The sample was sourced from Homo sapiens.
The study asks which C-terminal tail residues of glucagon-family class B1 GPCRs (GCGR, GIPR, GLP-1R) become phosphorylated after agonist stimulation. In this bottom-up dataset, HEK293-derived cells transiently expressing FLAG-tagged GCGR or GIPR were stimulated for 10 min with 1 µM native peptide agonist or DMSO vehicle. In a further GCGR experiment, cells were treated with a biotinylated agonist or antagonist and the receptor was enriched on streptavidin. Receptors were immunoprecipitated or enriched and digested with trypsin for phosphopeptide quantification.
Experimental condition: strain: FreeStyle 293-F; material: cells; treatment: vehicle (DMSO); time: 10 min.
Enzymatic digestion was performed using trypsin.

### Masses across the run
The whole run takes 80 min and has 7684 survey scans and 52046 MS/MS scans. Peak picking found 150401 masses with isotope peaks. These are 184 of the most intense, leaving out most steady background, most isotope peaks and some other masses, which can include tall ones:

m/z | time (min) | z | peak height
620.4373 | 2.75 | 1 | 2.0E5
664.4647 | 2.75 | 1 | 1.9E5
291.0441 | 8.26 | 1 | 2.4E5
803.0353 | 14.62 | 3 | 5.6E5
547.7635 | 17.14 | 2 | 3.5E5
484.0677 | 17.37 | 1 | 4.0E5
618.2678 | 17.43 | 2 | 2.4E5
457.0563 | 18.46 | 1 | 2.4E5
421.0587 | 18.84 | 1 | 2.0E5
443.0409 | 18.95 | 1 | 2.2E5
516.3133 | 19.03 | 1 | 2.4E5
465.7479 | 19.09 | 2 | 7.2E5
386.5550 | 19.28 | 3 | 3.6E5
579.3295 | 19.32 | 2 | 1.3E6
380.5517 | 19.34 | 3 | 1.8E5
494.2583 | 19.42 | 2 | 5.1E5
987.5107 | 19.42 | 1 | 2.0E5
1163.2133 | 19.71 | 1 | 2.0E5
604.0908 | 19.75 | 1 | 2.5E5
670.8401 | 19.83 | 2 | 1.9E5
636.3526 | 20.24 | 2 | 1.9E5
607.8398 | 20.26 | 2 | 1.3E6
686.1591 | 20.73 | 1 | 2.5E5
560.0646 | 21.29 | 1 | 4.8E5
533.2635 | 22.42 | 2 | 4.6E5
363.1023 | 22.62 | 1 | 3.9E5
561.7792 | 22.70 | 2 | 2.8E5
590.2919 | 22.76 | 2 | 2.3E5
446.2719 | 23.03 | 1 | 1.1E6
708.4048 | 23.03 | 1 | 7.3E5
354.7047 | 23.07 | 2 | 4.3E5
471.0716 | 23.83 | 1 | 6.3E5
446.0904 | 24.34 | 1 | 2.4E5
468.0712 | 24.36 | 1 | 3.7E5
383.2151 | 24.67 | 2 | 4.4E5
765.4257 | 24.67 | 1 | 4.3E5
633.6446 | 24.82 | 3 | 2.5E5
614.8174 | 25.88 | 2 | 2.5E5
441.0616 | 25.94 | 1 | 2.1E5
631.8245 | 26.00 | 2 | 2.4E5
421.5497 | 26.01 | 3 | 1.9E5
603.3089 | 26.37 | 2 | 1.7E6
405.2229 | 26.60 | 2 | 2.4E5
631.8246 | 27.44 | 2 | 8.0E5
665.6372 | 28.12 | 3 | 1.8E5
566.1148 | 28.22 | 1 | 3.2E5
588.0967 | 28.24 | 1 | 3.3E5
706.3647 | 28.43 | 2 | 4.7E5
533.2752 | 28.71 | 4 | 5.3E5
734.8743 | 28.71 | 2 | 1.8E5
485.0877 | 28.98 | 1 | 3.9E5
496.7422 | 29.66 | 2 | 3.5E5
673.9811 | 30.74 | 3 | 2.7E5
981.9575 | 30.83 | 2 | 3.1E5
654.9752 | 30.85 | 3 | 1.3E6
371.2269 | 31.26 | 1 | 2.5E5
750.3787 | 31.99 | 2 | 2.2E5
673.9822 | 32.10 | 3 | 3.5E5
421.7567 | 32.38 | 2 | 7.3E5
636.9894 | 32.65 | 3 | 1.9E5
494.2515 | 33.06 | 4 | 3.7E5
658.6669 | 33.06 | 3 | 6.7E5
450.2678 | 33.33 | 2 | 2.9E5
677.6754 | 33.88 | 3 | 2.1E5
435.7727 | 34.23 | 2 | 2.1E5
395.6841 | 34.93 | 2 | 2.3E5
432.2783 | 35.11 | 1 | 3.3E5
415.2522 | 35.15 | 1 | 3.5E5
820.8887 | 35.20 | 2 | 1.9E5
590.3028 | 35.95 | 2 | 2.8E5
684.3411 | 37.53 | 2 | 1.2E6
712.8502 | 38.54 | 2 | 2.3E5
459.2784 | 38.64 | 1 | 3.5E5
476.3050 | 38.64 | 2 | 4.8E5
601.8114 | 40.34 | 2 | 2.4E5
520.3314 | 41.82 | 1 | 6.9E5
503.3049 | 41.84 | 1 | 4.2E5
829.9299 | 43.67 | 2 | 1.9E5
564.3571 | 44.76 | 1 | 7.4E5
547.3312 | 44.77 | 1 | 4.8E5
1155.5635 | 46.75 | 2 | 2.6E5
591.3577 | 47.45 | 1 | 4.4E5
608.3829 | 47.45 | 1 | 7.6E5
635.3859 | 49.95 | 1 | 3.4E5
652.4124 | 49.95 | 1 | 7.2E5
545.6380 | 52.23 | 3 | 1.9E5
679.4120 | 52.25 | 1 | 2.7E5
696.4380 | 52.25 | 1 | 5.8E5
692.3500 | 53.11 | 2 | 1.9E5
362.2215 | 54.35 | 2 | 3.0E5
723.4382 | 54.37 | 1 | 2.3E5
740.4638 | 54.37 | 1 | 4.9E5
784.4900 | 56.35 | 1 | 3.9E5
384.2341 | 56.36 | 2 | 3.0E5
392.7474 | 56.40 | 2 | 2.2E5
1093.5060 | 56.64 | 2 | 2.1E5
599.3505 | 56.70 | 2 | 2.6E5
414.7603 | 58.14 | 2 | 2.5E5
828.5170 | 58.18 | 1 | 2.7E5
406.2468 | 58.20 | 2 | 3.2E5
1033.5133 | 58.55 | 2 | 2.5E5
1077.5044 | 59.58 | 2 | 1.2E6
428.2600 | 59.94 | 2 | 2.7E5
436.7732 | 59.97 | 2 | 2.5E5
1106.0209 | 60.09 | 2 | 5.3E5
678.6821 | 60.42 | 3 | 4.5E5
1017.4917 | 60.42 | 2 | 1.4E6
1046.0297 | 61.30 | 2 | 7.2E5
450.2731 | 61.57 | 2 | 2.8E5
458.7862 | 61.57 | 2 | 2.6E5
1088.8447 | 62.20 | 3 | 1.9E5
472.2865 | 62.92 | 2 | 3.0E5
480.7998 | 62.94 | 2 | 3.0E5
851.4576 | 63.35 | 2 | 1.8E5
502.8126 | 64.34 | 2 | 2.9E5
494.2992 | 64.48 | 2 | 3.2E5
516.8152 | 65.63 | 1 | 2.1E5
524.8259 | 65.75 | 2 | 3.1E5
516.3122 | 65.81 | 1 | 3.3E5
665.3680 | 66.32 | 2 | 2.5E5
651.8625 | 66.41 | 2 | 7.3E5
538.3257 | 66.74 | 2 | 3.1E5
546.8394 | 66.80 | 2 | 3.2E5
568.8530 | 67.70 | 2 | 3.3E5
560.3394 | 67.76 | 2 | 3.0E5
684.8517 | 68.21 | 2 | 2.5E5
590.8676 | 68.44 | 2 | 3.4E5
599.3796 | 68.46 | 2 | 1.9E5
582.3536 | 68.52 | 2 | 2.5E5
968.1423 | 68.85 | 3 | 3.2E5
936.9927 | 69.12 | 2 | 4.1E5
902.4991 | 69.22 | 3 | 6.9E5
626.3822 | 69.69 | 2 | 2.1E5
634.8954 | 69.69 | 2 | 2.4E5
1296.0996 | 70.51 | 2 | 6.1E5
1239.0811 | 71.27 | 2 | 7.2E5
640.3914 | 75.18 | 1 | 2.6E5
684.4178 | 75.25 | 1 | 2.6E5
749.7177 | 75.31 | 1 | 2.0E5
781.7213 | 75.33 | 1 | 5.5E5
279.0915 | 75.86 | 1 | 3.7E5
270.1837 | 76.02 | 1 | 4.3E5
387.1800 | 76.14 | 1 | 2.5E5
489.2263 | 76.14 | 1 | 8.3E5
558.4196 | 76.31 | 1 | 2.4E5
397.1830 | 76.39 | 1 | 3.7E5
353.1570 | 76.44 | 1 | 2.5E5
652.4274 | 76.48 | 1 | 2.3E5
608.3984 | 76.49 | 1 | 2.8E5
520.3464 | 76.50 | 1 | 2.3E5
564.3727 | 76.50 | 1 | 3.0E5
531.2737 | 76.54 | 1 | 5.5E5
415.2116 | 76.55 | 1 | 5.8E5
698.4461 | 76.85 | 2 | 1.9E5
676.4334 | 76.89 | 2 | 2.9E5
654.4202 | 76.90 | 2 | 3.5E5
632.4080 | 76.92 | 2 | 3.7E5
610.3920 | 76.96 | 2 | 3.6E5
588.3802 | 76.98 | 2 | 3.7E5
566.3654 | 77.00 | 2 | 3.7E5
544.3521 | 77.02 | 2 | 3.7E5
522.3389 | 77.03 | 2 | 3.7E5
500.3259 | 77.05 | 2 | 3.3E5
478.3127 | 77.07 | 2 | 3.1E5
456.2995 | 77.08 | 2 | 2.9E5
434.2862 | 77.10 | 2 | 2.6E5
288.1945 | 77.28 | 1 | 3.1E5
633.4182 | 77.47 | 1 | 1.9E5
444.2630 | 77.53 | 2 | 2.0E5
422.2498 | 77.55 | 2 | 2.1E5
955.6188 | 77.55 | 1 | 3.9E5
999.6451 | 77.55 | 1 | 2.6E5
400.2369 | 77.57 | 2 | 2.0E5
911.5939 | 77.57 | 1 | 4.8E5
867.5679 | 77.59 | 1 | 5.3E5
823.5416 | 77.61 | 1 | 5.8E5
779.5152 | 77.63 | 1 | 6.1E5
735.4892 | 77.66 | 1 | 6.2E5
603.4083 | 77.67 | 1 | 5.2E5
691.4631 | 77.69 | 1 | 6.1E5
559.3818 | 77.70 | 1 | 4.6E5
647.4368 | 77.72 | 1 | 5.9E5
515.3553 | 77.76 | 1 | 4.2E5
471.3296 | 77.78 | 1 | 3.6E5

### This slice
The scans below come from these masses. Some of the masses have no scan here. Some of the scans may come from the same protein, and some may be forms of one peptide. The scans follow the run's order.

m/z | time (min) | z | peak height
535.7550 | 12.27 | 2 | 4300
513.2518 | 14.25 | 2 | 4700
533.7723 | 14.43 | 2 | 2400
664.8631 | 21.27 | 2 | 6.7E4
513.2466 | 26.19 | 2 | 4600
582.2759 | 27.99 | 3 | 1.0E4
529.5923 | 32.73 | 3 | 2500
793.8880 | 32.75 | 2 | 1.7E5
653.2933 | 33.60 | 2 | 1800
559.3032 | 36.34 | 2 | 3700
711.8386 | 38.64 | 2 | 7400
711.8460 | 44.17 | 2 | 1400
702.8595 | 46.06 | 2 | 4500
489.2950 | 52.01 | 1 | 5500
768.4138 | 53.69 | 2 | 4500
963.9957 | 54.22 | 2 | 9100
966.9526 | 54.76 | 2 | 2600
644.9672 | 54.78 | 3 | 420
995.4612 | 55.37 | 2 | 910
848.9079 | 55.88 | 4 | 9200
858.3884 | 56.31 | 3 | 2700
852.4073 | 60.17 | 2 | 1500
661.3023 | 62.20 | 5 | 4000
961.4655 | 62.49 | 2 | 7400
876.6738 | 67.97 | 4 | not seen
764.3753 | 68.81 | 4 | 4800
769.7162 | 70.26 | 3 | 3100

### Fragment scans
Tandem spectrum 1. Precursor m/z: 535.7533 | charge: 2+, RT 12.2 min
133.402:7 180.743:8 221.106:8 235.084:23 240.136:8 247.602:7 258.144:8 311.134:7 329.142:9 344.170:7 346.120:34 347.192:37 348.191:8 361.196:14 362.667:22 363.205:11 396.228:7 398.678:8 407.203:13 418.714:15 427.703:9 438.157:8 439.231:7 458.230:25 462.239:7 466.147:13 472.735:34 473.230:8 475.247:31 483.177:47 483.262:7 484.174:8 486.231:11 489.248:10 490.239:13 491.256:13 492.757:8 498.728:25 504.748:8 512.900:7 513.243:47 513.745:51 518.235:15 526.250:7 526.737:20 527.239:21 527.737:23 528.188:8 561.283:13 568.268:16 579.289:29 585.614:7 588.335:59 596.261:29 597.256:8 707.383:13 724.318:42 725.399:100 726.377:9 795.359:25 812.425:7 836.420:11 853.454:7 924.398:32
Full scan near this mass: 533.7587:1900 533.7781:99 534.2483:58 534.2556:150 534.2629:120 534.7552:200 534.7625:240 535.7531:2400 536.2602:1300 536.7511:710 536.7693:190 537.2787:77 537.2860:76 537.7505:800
Ions assigned: 347.192 y3 +AEK, 475.247 y4 +Q, 588.335 y5 +L, 725.399 y6 +H, 363.205 y6 2+, 853.454 y7 +Q, 346.120 b2 +[+57.0215]-C[+57.0215]Q, 483.177 b3 +H, 596.261 b4 +L, 724.318 b5 +Q, 362.667 b5 2+, 795.359 b6 +A, 924.398 b7 +E, 258.144 y2-H2O, 458.230 y4-NH3, 707.383 y6-H2O, 836.420 y7-NH3, 418.714 y7-NH3 2+, 466.147 b3-NH3, 568.268 a4, 527.239 parent-NH3 2+, 527.737 parent-NH3 2+ isotope
Peptide matches:
* [+57.0215]-C[+57.0215]QHLQAEK (0.90)

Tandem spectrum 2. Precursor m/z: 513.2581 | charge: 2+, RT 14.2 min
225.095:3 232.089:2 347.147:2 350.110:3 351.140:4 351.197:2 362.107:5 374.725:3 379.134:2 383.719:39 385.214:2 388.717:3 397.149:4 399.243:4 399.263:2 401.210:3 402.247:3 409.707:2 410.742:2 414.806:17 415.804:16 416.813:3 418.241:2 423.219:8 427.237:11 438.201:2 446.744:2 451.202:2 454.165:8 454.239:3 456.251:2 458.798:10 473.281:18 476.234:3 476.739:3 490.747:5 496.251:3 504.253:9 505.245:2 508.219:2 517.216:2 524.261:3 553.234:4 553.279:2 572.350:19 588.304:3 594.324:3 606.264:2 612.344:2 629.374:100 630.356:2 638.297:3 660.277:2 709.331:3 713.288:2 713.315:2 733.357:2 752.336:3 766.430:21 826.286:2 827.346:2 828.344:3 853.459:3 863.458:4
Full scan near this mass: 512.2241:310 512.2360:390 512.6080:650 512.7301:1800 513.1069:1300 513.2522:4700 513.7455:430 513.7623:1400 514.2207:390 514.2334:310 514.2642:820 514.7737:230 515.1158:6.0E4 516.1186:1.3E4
Ions assigned: 402.247 y3 +QVR, 473.281 y4 +A, 572.350 y5 +V, 629.374 y6 +G, 766.430 y7 +H, 383.719 y7 2+, 853.459 y8 +S, 427.237 y8 2+, 397.149 b3 +[+57.0215]-DSH, 454.165 b4 +G, 553.234 b5 +V, 752.336 b7 +AQ, 385.214 y3-NH3, 456.251 y4-NH3, 612.344 y6-NH3, 379.134 b3-H2O, 606.264 b6-H2O, 232.089 a2, 504.253 parent-H2O 2+
Peptide matches:
* [+57.0215]-DSHGVAQVR (0.80)
* D[+57.0215]SHGVAQVR (0.05)
The fragments leave the site open.

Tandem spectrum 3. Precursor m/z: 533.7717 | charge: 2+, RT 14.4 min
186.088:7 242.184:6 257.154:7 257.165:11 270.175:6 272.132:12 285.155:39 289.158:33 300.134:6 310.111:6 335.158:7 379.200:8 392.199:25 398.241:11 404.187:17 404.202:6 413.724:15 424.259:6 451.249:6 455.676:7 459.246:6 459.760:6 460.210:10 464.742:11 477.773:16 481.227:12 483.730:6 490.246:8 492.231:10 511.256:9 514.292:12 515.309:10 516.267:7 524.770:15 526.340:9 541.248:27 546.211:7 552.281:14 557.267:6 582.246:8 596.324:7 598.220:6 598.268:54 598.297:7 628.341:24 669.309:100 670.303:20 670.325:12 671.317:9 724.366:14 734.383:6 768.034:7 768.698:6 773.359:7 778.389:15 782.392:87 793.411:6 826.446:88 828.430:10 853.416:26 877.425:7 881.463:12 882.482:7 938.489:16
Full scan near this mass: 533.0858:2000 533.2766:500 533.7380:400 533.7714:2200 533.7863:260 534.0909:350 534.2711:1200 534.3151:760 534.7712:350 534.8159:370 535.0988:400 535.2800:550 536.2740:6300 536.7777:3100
Ions assigned: 289.158 y2 +NR, 404.187 y3 +D, 541.248 y4 +H, 598.268 y5 +G, 669.309 y6 +A, 335.158 y6 2+, 782.392 y7 +L, 881.463 y8 +V, 938.489 y9 +G, 186.088 b2 +[+57.0215]-AG, 285.155 b3 +V, 398.241 b4 +L, 778.389 b8, 272.132 y2-NH3, 257.165 a3, 524.770 parent-H2O 2+
Peptide matches:
* [+57.0215]-AGVLAGHDNR (0.85)

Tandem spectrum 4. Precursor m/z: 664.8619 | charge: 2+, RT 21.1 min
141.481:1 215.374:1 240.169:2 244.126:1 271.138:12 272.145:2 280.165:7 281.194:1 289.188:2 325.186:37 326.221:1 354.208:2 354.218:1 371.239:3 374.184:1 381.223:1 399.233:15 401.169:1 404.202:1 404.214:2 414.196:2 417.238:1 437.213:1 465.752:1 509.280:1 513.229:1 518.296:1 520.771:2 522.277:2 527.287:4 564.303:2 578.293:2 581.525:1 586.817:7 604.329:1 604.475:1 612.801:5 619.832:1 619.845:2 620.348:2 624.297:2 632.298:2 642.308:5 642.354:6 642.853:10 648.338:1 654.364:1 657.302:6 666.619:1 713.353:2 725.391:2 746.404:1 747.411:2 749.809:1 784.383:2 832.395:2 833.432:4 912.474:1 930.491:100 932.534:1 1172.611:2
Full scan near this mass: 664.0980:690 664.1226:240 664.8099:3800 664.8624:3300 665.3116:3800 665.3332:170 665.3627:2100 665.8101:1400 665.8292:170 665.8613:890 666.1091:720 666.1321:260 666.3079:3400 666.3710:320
Ions assigned: 417.238 y3 +LER, 930.491 y7, 465.752 y7 2+, 399.233 b3 +ERL, 527.287 b4 +Q, 713.353 b5 +E[+57.0215], 784.383 b6 +A, 912.474 b7 +K, 381.223 b3-H2O, 509.280 b4-H2O, 371.239 a3
Peptide matches:
* ERLQE[+57.0215]AKLER (0.65)

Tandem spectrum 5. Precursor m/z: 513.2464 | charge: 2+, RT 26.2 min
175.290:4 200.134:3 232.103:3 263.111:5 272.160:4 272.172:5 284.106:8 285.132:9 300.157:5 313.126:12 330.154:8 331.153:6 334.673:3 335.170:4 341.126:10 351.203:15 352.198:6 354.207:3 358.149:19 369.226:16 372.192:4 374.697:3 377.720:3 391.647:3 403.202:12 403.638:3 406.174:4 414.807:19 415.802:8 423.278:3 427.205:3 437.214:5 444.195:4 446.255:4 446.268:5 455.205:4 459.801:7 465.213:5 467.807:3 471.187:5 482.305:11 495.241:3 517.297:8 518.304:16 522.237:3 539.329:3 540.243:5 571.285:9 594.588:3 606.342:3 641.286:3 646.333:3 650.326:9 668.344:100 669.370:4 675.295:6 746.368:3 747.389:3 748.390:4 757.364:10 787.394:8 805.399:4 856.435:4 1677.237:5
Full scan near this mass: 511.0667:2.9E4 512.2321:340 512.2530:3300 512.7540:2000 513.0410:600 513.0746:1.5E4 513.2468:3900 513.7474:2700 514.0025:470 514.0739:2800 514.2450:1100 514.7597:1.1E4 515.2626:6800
Ions assigned: 351.203 y3 +FGK, 571.285 y5 +GY, 668.344 y6 +P, 334.673 y6 2+, 805.399 y7 +H, 403.202 y7 2+, 358.149 b2 +[+57.0215]-YH, 455.205 b3 +P, 675.295 b5 +GY, 330.154 a2, 427.205 a3, 465.213 int(PGYF), 522.237 int(PGYFG)
Peptide matches:
* [+57.0215]-YHPGYFGK (0.85)

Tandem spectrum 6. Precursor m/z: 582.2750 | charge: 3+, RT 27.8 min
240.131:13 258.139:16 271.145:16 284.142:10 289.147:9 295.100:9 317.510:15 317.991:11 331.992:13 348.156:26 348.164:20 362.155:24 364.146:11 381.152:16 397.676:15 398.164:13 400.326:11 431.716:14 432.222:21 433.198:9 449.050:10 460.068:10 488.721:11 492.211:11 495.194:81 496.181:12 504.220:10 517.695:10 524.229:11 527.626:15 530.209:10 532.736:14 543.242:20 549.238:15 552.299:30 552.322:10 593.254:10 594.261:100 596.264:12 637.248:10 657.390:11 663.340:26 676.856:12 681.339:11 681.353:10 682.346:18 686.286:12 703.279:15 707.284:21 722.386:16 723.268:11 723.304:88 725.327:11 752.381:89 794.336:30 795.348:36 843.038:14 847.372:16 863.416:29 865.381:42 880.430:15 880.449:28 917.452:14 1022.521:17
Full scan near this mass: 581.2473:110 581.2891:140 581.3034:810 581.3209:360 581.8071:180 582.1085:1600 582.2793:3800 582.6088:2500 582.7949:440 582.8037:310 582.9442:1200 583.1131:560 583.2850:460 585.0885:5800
Ions assigned: 552.299 y4, 681.339 y5 +E, 752.381 y6 +A, 880.449 y7 +Q, 1022.521 y9 +AA, 381.152 b3 +[+57.0215]-GHE, 495.194 b4 +N, 594.261 b5 +V, 723.304 b6 +E, 362.155 b6 2+, 794.336 b7 +A, 397.676 b7 2+, 865.381 b8 +A, 433.198 b8 2+, 532.736 b10 2+ +QA, 663.340 y5-H2O, 863.416 y7-NH3, 431.716 y7-H2O 2+, 847.372 b8-H2O, 524.229 b10-NH3 2+, 492.211 int(QAEY)
Peptide matches:
* [+57.0215]-GHENVEAAQAEYIEK (0.65)
* GH[+57.0215]ENVEAAQAEYIEK (0.05)
The fragments leave the site open.

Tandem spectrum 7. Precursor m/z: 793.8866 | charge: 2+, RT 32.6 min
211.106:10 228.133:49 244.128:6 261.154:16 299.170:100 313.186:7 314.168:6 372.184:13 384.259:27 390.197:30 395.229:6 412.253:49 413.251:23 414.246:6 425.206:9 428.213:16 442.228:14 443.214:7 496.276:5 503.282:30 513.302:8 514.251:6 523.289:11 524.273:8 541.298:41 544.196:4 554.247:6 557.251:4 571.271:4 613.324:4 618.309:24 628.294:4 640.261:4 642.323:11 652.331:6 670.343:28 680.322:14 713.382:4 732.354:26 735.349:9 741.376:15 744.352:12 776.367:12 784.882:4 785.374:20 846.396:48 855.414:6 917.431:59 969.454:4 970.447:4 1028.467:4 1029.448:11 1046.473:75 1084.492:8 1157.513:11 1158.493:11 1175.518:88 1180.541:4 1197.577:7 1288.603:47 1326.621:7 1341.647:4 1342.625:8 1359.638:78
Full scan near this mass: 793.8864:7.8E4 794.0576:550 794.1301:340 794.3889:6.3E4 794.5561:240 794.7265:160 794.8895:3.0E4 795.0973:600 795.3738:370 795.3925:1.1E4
Ions assigned: 261.154 y2 +NK, 390.197 y3 +E, 503.282 y4 +L, 618.309 y5 +D, 732.354 y6 +N, 846.396 y7 +N, 917.431 y8 +A, 1046.473 y9 +E, 1175.518 y10 +E, 1288.603 y11 +L, 1359.638 y12 +A, 680.322 y12 2+, 744.352 y13 2+ +Q, 228.133 b2 +VQ, 299.170 b3 +A, 412.253 b4 +L, 541.298 b5 +E, 670.343 b6 +E, 741.376 b7 +A, 855.414 b8 +N, 969.454 b9 +N, 1084.492 b10 +D, 1197.577 b11 +L, 1326.621 b12 +E, 244.128 y2-NH3, 372.184 y3-H2O, 1028.467 y9-H2O, 1029.448 y9-NH3, 1157.513 y10-H2O, 1158.493 y10-NH3, 1342.625 y12-NH3, 735.349 y13-H2O 2+, 211.106 b2-NH3, 395.229 b4-NH3, 523.289 b5-H2O, 524.273 b5-NH3, 652.331 b6-H2O, 1180.541 b11-NH3, 384.259 a4, 513.302 a5, 713.382 a7, 784.882 parent-H2O 2+, 785.374 parent-NH3 2+, 313.186 int(QAL), 314.168 int(ALE), 442.228 int(QALE), 443.214 int(ALEE)
Peptide matches:
* VQALEEANNDLENK (0.99)

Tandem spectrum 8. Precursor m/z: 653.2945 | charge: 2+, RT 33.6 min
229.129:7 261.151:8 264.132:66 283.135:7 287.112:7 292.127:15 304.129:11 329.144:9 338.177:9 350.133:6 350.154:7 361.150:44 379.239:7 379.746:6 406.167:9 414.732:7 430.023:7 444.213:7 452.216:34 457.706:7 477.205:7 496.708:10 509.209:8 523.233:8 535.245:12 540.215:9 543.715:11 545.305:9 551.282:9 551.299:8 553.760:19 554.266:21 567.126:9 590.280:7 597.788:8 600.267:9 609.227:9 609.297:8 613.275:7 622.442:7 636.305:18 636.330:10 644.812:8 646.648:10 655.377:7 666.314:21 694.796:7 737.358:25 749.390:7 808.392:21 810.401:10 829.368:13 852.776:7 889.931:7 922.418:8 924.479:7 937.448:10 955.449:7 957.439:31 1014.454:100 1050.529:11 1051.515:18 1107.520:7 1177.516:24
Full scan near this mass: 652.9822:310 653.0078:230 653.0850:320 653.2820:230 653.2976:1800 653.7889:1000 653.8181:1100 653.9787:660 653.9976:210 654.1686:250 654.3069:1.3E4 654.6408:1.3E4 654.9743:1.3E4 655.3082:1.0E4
Ions assigned: 452.216 y4, 551.282 y5 +V, 666.314 y6 +D, 829.368 y7 +Y, 957.439 y9 +GA, 1014.454 y10 +G, 1177.516 y11 +Y, 292.127 b2 +[+57.0215]-AY, 406.167 b4 +GG, 477.205 b5 +A, 264.132 a2, 350.133 int(AYD)
Peptide matches:
* [+57.0215]-AYGGAYDVMSSK (0.85)

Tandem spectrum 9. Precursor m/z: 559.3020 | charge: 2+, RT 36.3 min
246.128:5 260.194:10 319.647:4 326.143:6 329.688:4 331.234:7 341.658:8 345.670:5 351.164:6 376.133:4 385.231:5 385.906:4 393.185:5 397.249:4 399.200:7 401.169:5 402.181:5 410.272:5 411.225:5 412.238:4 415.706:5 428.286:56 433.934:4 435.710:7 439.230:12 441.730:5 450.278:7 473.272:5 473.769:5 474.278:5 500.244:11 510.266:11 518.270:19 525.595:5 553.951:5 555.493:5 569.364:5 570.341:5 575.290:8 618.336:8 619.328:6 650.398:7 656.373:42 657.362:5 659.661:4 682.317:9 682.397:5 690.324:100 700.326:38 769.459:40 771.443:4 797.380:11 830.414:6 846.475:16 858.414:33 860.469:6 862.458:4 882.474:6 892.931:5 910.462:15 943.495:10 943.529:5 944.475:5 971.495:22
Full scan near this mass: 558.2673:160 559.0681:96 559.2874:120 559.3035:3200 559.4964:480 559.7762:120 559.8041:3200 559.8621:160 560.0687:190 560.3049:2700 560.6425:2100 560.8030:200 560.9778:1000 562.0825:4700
Ions assigned: 260.194 y2 +LK, 331.234 y3 +A, 428.286 y4 +P, 846.475 y7 +FRD, 473.272 y8 2+ +V, 575.290 b4, 690.324 b5 +D, 345.670 b5 2+, 858.414 b7 +PA, 971.495 b8 +L, 682.397 y6-NH3, 830.414 a7, 943.495 a8, 518.270 int(VFRD), 473.769 y8 2+ isotope
Peptide matches:
* [+57.0215]-DVFRDPALK (0.85)

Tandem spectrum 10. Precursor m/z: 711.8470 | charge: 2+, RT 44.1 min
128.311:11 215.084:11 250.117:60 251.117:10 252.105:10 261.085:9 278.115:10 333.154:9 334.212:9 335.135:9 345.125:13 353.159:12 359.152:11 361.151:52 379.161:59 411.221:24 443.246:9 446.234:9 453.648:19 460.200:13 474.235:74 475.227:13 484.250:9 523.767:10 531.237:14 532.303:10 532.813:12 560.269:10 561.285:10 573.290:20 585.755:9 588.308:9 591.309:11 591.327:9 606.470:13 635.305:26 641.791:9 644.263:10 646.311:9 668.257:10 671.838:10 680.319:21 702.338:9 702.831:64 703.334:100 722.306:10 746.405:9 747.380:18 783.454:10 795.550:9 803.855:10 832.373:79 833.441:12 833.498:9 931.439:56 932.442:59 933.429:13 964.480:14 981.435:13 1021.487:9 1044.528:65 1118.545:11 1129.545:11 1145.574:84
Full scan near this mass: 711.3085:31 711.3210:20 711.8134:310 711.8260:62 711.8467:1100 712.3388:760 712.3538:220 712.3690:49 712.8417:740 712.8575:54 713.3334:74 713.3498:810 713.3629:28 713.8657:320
Ions assigned: 411.221 y3 +TYK, 703.334 y5 +YE, 832.373 y6 +E, 931.439 y7 +V, 1044.528 y8 +L, 1145.574 y9 +T, 573.290 y9 2+, 278.115 b2 +[+57.0215]-GY, 379.161 b3 +T, 591.309 b5 +LV, 646.311 y10-NH3 2+, 361.151 b3-H2O, 474.235 b4-H2O, 702.338 b6-H2O, 250.117 a2, 702.831 parent-H2O 2+, 932.442 y7 isotope
Peptide matches:
* [+57.0215]-GYTLVEYETYK (0.70)

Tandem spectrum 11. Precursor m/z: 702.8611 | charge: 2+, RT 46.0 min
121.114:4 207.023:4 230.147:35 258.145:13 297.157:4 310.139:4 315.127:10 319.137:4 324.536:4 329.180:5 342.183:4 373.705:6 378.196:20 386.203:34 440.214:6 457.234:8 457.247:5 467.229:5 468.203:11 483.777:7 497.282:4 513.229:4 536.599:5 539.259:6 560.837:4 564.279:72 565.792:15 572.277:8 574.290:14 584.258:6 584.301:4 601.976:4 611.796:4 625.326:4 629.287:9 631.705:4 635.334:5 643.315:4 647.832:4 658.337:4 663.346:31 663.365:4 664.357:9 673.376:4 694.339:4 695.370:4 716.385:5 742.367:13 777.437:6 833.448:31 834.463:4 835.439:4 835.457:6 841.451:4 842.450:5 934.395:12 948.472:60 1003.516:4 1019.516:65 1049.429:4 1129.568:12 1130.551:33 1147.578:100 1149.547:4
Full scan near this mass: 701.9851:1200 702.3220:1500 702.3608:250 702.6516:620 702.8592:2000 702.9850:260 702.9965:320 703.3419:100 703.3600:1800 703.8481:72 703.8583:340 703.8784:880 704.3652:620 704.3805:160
Ions assigned: 378.196 y4, 564.279 y5 +W, 663.346 y6 +V, 833.448 y8 +GL, 948.472 y9 +D, 1019.516 y10 +A, 1147.578 y11 +Q, 574.290 y11 2+, 258.145 b2 +[+57.0215]-SI, 386.203 b3 +Q, 457.247 b4 +A, 572.277 b5 +D, 629.287 b6 +G, 742.367 b7 +L, 841.451 b8 +V, 1129.568 y11-H2O, 1130.551 y11-NH3, 440.214 b4-NH3, 230.147 a2, 694.339 parent-NH3 2+, 315.127 int(QAD)
Peptide matches:
* [+57.0215]-SIQADGLVWGSSK (0.50)

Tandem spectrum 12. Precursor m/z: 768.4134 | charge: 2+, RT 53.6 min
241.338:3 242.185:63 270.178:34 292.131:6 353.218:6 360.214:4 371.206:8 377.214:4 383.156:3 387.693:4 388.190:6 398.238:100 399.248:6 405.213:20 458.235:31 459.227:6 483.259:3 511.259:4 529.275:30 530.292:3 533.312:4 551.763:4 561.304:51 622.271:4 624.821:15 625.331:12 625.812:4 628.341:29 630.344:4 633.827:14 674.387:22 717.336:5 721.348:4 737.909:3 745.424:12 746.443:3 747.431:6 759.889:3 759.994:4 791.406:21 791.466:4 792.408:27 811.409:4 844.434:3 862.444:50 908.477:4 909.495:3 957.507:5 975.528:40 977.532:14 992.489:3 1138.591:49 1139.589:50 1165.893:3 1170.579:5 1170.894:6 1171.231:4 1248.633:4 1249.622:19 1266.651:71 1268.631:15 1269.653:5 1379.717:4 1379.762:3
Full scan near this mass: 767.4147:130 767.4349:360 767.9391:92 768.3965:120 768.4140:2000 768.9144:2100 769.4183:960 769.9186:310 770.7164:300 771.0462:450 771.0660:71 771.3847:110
Ions assigned: 371.206 y3 +SHK, 458.235 y4 +S, 529.275 y5 +A, 628.341 y6 +V, 791.406 y7 +Y, 862.444 y8 +A, 975.528 y9 +L, 1138.591 y10 +Y, 1266.651 y11 +Q, 633.827 y11 2+, 1379.717 y12 +I, 270.178 b2 +[+57.0215]-VI, 398.238 b3 +Q, 561.304 b4 +Y, 674.387 b5 +L, 745.424 b6 +A, 908.477 b7 +Y, 511.259 y5-H2O, 387.693 y7-NH3 2+, 844.434 y8-H2O, 957.507 y9-H2O, 1248.633 y11-H2O, 1249.622 y11-NH3, 624.821 y11-H2O 2+, 242.185 a2, 533.312 a4, 292.131 int(QY), 405.213 int(IQY), 1139.589 y10 isotope
Peptide matches:
* [+57.0215]-VIQYLAYVASSHK (0.90)

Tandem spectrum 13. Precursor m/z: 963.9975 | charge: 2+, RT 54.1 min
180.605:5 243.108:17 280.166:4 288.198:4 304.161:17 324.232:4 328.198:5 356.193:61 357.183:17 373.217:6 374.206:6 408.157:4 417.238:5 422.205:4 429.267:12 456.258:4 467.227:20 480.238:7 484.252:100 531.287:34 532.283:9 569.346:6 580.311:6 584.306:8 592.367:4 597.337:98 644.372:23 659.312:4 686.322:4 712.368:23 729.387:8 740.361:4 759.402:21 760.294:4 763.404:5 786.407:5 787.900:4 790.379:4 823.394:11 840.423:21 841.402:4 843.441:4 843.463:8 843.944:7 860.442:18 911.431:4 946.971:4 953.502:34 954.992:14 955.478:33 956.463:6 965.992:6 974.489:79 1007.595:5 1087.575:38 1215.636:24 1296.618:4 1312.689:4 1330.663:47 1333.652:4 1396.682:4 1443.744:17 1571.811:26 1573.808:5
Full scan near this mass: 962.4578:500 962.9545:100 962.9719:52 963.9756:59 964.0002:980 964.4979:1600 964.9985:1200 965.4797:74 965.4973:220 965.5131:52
Ions assigned: 304.161 y2 +ER, 531.287 y4 +NL, 644.372 y5 +L, 759.402 y6 +D, 860.442 y7 +T, 974.489 y8 +N, 1087.575 y9 +I, 1215.636 y10 +Q, 1330.663 y11 +D, 1443.744 y12 +I, 1571.811 y13 +Q, 786.407 y13 2+, 243.108 b2 +[+57.0215]-AN, 356.193 b3 +L, 484.252 b4 +Q, 597.337 b5 +I, 712.368 b6 +D, 840.423 b7 +Q, 953.502 b8 +I, 467.227 b4-NH3, 580.311 b5-NH3, 823.394 b7-NH3, 328.198 a3, 456.258 a4, 954.992 parent-H2O 2+, 955.478 parent-NH3 2+
Peptide matches:
* [+57.0215]-ANLQIDQINTDLNLER (0.75)

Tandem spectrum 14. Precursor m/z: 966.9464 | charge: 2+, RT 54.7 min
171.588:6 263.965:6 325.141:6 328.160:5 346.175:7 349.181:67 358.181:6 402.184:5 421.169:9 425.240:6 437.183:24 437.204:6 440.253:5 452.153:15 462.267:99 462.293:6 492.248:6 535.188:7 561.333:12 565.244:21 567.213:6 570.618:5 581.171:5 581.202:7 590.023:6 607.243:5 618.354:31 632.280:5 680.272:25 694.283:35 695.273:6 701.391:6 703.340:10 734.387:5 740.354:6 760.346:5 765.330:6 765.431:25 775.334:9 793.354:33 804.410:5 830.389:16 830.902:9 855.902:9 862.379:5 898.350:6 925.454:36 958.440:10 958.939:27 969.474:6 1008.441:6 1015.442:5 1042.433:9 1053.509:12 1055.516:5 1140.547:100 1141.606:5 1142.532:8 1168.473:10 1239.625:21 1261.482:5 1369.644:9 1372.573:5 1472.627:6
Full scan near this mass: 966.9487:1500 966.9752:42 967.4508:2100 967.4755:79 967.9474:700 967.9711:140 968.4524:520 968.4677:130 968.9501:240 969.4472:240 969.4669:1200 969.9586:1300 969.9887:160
Ions assigned: 349.181 y3 +SSR, 462.267 y4 +L, 561.333 y5 +V, 618.354 y6 +G, 765.431 y7 +F, 925.454 y8 +C[+57.0215], 1053.509 y9 +Q, 1140.547 y10 +S, 1239.625 y11 +V, 830.389 y14 2+ +YQE, 437.183 b3 +IC[+57.0215]Y, 565.244 b4 +Q, 694.283 b5 +E, 793.354 b6 +V, 1008.441 b8 +SQ, 1168.473 b9 +C[+57.0215], 1372.573 b11 +FG, 740.354 y13-NH3 2+, 775.334 b6-H2O, 862.379 b7-H2O, 958.440 parent-NH3 2+, 421.169 int(YQE), 581.202 int(C[+57.0215]YQE)
Peptide matches:
* IC[+57.0215]YQEVSQC[+57.0215]FGVLSSR (0.99)

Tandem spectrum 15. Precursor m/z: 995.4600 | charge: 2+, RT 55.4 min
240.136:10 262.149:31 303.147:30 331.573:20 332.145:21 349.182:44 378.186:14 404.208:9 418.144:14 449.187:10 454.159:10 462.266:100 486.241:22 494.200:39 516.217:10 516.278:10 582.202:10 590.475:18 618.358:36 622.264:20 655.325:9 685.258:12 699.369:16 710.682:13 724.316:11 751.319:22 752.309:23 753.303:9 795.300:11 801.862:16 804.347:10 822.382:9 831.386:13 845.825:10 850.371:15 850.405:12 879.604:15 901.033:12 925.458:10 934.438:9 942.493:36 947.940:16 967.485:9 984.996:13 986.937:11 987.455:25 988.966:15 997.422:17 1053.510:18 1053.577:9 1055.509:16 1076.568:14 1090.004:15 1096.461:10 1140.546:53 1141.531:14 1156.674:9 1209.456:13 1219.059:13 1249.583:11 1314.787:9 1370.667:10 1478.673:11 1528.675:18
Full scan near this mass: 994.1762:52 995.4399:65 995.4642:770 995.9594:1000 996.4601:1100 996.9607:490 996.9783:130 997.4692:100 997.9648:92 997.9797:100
Relative to scan 14, this peptide measures about 57.03 Da heavier. The peaks in common include scan 14's y3, y4, y6, y8, y9 and y10. Shifted by that mass: that scan's b3 to 494.200, b4 to 622.264, b5 to 751.319, b6 to 850.371.
Ions assigned: 262.149 y2 +SR, 349.182 y3 +S, 462.266 y4 +L, 618.358 y6 +GV, 925.458 y8 +C[+57.0215]F, 1053.510 y9 +Q, 1140.546 y10 +S, 494.200 b3 +[+57.0215]-IC[+57.0215]Y, 622.264 b4 +Q, 751.319 b5 +E, 850.371 b6 +V, 1528.675 b12, 303.147 a2, 822.382 a6, 986.937 parent-NH3 2+
Peptide matches:
* [+57.0215]-IC[+57.0215]YQEVSQC[+57.0215]FGVLSSR (0.75)

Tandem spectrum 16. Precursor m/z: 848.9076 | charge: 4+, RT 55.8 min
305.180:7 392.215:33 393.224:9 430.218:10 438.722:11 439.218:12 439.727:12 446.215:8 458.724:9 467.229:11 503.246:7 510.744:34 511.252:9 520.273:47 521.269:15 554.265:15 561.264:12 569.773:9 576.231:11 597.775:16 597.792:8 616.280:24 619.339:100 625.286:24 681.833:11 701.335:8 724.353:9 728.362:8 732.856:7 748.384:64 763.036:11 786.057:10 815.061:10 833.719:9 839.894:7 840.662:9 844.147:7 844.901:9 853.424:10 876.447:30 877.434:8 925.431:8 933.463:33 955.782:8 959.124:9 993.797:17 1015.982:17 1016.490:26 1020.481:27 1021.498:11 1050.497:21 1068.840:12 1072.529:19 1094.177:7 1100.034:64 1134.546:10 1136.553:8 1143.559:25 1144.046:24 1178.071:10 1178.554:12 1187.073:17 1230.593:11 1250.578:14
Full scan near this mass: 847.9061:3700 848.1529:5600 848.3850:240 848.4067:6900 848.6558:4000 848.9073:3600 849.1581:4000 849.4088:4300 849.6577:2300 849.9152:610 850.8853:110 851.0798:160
Ions assigned: 305.180 y3 +SAK, 392.215 y4 +S, 520.273 y5 +Q, 619.339 y6 +V, 748.384 y7 +E, 876.447 y8 +Q, 438.722 y8 2+, 933.463 y9 +G, 467.229 y9 2+, 554.265 y11 2+ +SS, 597.775 y12 2+ +S, 844.901 y16 2+, 1015.982 y19 2+ +TQI, 1072.529 y20 2+ +I, 1136.553 y21 2+ +Q, 728.362 b6, 446.215 b7 2+ +Y, 1020.481 b8 +E, 510.744 b8 2+, 561.264 b9 2+ +T, 625.286 b10 2+ +Q, 681.833 b11 2+ +I, 1050.497 b17 2+, 1100.034 b18 2+ +V, 1143.559 b19 2+ +S, 1187.073 b20 2+ +S, 1230.593 b21 2+ +S, 925.431 b24 3+ +GQE, 503.246 y5-NH3, 430.218 y8-NH3 2+, 458.724 y9-NH3 2+, 616.280 b10-H2O 2+, 1134.546 b19-H2O 2+, 1178.071 b20-H2O 2+, 1178.554 b20-NH3 2+, 1250.578 b22-NH3 2+, 1016.490 y19 2+ isotope
Peptide matches:
* KDIENQYETQITQIEHEVSSSGQEVQSSAK (0.99)

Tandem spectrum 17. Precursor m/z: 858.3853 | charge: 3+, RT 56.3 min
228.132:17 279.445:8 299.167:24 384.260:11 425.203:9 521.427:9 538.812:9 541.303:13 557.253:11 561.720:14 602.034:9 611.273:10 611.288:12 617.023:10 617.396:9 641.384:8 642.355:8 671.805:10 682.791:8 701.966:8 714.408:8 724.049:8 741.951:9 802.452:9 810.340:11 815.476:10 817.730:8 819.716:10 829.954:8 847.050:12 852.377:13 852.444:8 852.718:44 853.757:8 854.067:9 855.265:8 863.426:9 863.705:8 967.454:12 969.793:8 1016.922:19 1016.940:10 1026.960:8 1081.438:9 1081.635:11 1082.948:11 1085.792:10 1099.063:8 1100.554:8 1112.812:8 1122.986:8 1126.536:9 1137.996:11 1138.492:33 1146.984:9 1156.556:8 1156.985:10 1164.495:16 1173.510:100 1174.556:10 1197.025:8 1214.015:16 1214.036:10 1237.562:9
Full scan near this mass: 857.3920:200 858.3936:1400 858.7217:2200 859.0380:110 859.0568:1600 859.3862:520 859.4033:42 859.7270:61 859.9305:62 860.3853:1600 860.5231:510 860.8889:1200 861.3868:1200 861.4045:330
Ions assigned: 425.203 y3 +YDK, 611.288 y4 +W, 967.454 y7 +IQD, 1016.940 y16 2+, 1081.438 y17 2+ +E, 1137.996 y18 2+ +L, 1173.510 y19 2+ +A, 1237.562 y20 2+ +Q, 228.132 b2 +VQ, 299.167 b3 +A, 541.303 b5 +LE, 1214.015 b20 2+, 1164.495 y19-H2O 2+, 852.377 parent-H2O 3+, 852.718 parent-NH3 3+
Peptide matches:
* VQALEEANNDLENKIQDWYDK, carrying a calcium ion in place of two protons (+37.947 Da) at an undetermined site (0.40)

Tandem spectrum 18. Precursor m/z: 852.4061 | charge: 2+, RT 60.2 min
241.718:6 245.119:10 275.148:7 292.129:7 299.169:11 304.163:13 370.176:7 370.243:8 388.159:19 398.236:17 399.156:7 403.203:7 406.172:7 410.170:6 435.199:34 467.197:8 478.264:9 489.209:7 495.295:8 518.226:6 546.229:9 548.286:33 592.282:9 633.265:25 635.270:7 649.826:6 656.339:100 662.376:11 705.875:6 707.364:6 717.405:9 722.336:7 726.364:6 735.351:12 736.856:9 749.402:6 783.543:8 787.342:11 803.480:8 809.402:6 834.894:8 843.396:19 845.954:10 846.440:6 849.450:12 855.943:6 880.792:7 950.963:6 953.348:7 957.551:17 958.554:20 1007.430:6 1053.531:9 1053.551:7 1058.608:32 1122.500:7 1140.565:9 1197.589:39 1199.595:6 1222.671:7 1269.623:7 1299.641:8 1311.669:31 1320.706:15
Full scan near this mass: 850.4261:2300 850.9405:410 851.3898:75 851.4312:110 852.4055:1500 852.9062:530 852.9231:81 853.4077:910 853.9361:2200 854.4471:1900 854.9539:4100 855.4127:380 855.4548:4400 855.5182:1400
Ions assigned: 304.163 y2 +ER, 435.199 y3 +M, 548.286 y4 +L, 849.450 y7 +TSL, 1053.531 y9 +GF, 1140.565 y10 +S, 1197.589 y11 +G, 649.826 y12 2+ +T, 735.351 y15 2+ +GGG, 292.129 b3 +SFG, 406.172 b5 +GG, 1269.623 b14, 726.364 y15-H2O 2+, 388.159 b5-H2O, 489.209 b6-H2O, 546.229 b7-H2O, 633.265 b8-H2O, 843.396 parent-H2O 2+
Peptide matches:
* SFGGGTGSGFTSLLMER (0.99)

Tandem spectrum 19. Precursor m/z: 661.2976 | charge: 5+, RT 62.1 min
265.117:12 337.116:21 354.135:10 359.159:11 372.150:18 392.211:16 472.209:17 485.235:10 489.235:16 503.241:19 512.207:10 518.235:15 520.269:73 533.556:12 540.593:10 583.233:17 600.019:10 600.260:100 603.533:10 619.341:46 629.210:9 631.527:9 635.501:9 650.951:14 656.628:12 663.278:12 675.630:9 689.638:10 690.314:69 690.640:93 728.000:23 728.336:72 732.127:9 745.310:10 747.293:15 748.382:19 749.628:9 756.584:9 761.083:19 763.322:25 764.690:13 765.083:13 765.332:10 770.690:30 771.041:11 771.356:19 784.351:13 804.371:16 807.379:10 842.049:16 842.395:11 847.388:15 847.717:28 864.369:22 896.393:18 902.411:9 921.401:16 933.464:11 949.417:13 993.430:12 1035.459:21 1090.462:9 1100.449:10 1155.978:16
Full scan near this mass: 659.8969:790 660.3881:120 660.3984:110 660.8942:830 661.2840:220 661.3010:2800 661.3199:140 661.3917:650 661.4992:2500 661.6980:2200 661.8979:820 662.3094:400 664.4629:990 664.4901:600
Ions assigned: 392.211 y4, 520.269 y5 +Q, 619.341 y6 +V, 748.382 y7 +E, 933.464 y9 +GQ, 656.628 y18 3+, 690.314 y19 3+ +T, 728.000 y20 3+ +I, 770.690 y21 3+ +Q, 804.371 y22 3+ +T, 847.388 y23 3+ +E, 472.209 b4, 600.260 b5 +Q, 763.322 b6 +Y, 993.430 b8 +ET, 503.241 y5-NH3, 771.356 y15-H2O 2+, 583.233 b5-NH3, 745.310 b6-H2O, 359.159 int(ETQ), 372.150 int(ENQ), 485.235 int(IENQ), 847.717 y23 3+ isotope
Peptide matches:
* DIENQYETQITQIEHEVSSSGQEVQSSAK + a calcium ion in place of two protons (+37.947 Da) (site open) (0.40)

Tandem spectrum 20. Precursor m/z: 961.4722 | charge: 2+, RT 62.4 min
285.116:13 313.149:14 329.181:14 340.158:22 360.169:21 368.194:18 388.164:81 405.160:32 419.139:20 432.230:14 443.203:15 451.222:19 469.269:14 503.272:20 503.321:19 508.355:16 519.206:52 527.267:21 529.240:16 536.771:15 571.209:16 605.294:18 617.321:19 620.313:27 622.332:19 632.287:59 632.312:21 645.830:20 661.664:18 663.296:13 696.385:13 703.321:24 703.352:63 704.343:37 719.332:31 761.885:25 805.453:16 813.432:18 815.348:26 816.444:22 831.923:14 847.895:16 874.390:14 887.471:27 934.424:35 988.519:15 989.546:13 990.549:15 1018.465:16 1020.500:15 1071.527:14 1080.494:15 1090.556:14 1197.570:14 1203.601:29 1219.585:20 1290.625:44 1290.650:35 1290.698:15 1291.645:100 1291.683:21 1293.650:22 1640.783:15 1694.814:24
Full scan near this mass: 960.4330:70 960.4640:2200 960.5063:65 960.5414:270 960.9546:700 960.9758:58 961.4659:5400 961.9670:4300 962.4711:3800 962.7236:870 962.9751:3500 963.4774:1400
Ions assigned: 432.230 y3 +WAR, 503.272 y4 +A, 632.312 y5 +E, 703.352 y6 +A, 816.444 y7 +I, 887.471 y8 +A, 988.519 y9 +T, 1203.601 y11 +NT, 1290.650 y12 +S, 645.830 y12 2+, 1694.814 y15 +C[+57.0215]ML, 847.895 y15 2+, 388.164 b3 +[+57.0215]-AVC[+57.0215], 519.206 b4 +M, 632.287 b5 +L, 719.332 b6 +S, 934.424 b8 +NT, 1219.585 b11 +TAI, 1290.625 b12 +A, 536.771 y10-NH3 2+, 815.348 b7-H2O, 360.169 a3, 405.160 int(C[+57.0215]ML)
Peptide matches:
* [+57.0215]-AVC[+57.0215]MLSNTTAIAEAWAR (0.75)

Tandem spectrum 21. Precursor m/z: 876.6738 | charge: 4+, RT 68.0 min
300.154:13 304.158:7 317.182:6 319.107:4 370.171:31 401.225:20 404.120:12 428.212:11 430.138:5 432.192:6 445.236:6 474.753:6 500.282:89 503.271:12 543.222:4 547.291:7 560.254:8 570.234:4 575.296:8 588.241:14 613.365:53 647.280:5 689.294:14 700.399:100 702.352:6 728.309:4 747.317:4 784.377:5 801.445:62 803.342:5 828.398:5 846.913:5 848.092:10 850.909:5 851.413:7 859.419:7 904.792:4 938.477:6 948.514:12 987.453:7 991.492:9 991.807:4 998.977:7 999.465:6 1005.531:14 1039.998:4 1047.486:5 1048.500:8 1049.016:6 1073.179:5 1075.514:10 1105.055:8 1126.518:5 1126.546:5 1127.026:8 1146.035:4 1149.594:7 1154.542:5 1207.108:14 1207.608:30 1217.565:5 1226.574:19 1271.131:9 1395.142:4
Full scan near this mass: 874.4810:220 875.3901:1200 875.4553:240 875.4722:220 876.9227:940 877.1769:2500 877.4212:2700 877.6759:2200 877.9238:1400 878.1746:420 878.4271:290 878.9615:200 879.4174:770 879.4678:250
Ions assigned: 300.154 b3 +LAD, 428.212 b4 +Q, 588.241 b5 +C[+57.0215], 689.294 b6 +T, 987.453 b9 +GLQ, 1149.594 y10-NH3, 575.296 y10-NH3 2+, 570.234 b5-H2O, 728.309 b7-H2O
Peptide matches:
* LADQC[+57.0215]TGLQGFLVFHSFGGGTGSGFTSLLMERL (0.45)

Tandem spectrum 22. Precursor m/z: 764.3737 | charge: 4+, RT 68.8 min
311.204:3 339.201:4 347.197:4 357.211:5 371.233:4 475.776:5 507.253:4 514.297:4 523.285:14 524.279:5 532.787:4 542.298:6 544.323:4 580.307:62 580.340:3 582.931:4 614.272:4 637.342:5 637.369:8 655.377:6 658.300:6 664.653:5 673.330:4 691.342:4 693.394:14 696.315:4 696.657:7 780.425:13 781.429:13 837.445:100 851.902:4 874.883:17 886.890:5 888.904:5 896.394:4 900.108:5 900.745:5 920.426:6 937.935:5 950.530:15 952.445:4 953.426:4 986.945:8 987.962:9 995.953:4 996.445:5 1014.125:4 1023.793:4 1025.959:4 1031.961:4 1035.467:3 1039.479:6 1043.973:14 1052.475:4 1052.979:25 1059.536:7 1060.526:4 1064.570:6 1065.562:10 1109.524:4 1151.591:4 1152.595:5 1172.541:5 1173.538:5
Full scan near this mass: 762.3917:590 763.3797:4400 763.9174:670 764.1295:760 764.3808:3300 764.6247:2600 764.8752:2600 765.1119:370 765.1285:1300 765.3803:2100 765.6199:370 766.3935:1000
Ions assigned: 693.394 y5, 347.197 y5 2+, 780.425 y6 +S, 837.445 y7 +G, 950.530 y8 +L, 475.776 y8 2+, 1151.591 y11 +GSG, 952.445 b19 2+, 1052.979 b22 2+ +GSG, 1109.524 b23 2+ +L, 1043.973 b22-H2O 2+, 1172.541 b25-H2O 2+, 781.429 y6 isotope, 1152.595 y11 isotope
Peptide matches:
* DGSDSLEGFVLC[+57.0215]HSIAGGTGSGLGSYLLER (0.60)

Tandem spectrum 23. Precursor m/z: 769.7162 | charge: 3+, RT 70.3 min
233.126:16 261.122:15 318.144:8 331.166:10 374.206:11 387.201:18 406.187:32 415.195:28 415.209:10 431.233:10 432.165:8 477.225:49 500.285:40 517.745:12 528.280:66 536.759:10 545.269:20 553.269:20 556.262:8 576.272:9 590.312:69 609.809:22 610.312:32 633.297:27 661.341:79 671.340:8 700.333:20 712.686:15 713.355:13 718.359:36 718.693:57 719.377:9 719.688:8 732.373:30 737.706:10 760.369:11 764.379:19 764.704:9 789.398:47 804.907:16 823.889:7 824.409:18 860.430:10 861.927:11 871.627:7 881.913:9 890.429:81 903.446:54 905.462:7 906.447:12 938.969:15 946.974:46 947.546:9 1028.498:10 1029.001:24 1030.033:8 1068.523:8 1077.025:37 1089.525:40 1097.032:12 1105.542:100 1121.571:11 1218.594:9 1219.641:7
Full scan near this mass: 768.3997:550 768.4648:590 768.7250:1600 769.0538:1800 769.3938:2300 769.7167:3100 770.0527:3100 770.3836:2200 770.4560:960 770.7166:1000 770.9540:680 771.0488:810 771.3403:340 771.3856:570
Ions assigned: 374.206 y3 +QAR, 431.233 y4 +G, 609.809 y11 2+, 760.369 y13 2+ +D[+57.0215]E, 890.429 y15 2+ +FI, 946.974 y16 2+ +I, 1097.032 y18 2+ +NW, 938.969 b15 2+, 881.913 y15-NH3 2+, 610.312 y11 2+ isotope
Peptide matches:
* NNWIFID[+57.0215]EEQAFGVRGQAR (0.20)
* NNWIFIDE[+57.0215]EQAFGVRGQAR (0.15)
The fragments leave the site open.

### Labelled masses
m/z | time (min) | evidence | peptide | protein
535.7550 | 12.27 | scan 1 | [+57.0215]-C[+57.0215]QHLQAEK | MYH9
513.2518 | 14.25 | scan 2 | [+57.0215]-DSHGVAQVR (site uncertain) | RPS13
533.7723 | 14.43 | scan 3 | [+57.0215]-AGVLAGHDNR | GNB1 (or a close relative)
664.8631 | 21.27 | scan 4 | ERLQE[+57.0215]AKLER (uncertain) | JAKMIP1, if the peptide is right
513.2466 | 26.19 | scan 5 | [+57.0215]-YHPGYFGK | RPL27A
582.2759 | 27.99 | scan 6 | [+57.0215]-GHENVEAAQAEYIEK (uncertain) | PCCB, if the peptide is right
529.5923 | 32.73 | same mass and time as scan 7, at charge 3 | VQALEEANNDLENK | KRT9 (or a close relative), a contaminant
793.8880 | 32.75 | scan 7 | VQALEEANNDLENK | KRT9 (or a close relative), a contaminant
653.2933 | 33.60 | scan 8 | [+57.0215]-AYGGAYDVMSSK | PCCB
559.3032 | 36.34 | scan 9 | [+57.0215]-DVFRDPALK | RPL27
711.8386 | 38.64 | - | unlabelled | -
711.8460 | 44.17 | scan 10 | [+57.0215]-GYTLVEYETYK (uncertain) | RBM8A, if the peptide is right
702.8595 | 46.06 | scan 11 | [+57.0215]-SIQADGLVWGSSK (only a guess) | EEF1B2, if the peptide is right
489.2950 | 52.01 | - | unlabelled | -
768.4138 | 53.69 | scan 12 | [+57.0215]-VIQYLAYVASSHK | MYH9
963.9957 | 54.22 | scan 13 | [+57.0215]-ANLQIDQINTDLNLER (uncertain) | MYH9, if the peptide is right
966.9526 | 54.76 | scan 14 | IC[+57.0215]YQEVSQC[+57.0215]FGVLSSR | DDB1
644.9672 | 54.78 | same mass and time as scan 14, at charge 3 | IC[+57.0215]YQEVSQC[+57.0215]FGVLSSR | DDB1
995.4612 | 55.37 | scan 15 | [+57.0215]-IC[+57.0215]YQEVSQC[+57.0215]FGVLSSR (uncertain) | DDB1, if the peptide is right
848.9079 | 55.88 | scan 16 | KDIENQYETQITQIEHEVSSSGQEVQSSAK | KRT9 (or a close relative), a contaminant
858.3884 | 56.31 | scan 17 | VQALEEANNDLENKIQDWYDK, carrying a calcium ion in place of two protons (+37.947 Da) at an undetermined site (only a guess) | KRT9 (or a close relative), a contaminant, if the peptide is right
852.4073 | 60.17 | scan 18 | SFGGGTGSGFTSLLMER | TUBA1A (or a close relative)
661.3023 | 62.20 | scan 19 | DIENQYETQITQIEHEVSSSGQEVQSSAK with a calcium ion in place of two protons (+37.947 Da); the site is not settled (only a guess) | KRT9 (or a close relative), a contaminant, if the peptide is right
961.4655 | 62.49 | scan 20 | [+57.0215]-AVC[+57.0215]MLSNTTAIAEAWAR (uncertain) | TUBA1A (or a close relative), if the peptide is right
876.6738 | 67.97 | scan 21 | LADQC[+57.0215]TGLQGFLVFHSFGGGTGSGFTSLLMERL (only a guess) | TUBA1A (or a close relative), if the peptide is right
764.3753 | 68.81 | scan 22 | DGSDSLEGFVLC[+57.0215]HSIAGGTGSGLGSYLLER (uncertain) | TUBG1 (or a close relative), if the peptide is right
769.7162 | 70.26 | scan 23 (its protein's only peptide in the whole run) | NNWIFID[+57.0215]EEQAFGVRGQAR (only a guess) | PRRC2B, if the peptide is right (rests on one peptide)

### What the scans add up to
- Scans 1 and 12: 2 peptides of Myosin-9 (MYH9, P35579). These scans cover residues 187-199 and 931-938 of its 1960 residues. Scan 13 may belong here too.
- Scans 7 and 16: 2 peptides of Keratin, type I cytoskeletal 9 (KRT9, P35527), a common contaminant. These scans cover residues 171-184 and 339-368 of its 623 residues. Scans 17 and 19 may belong here too.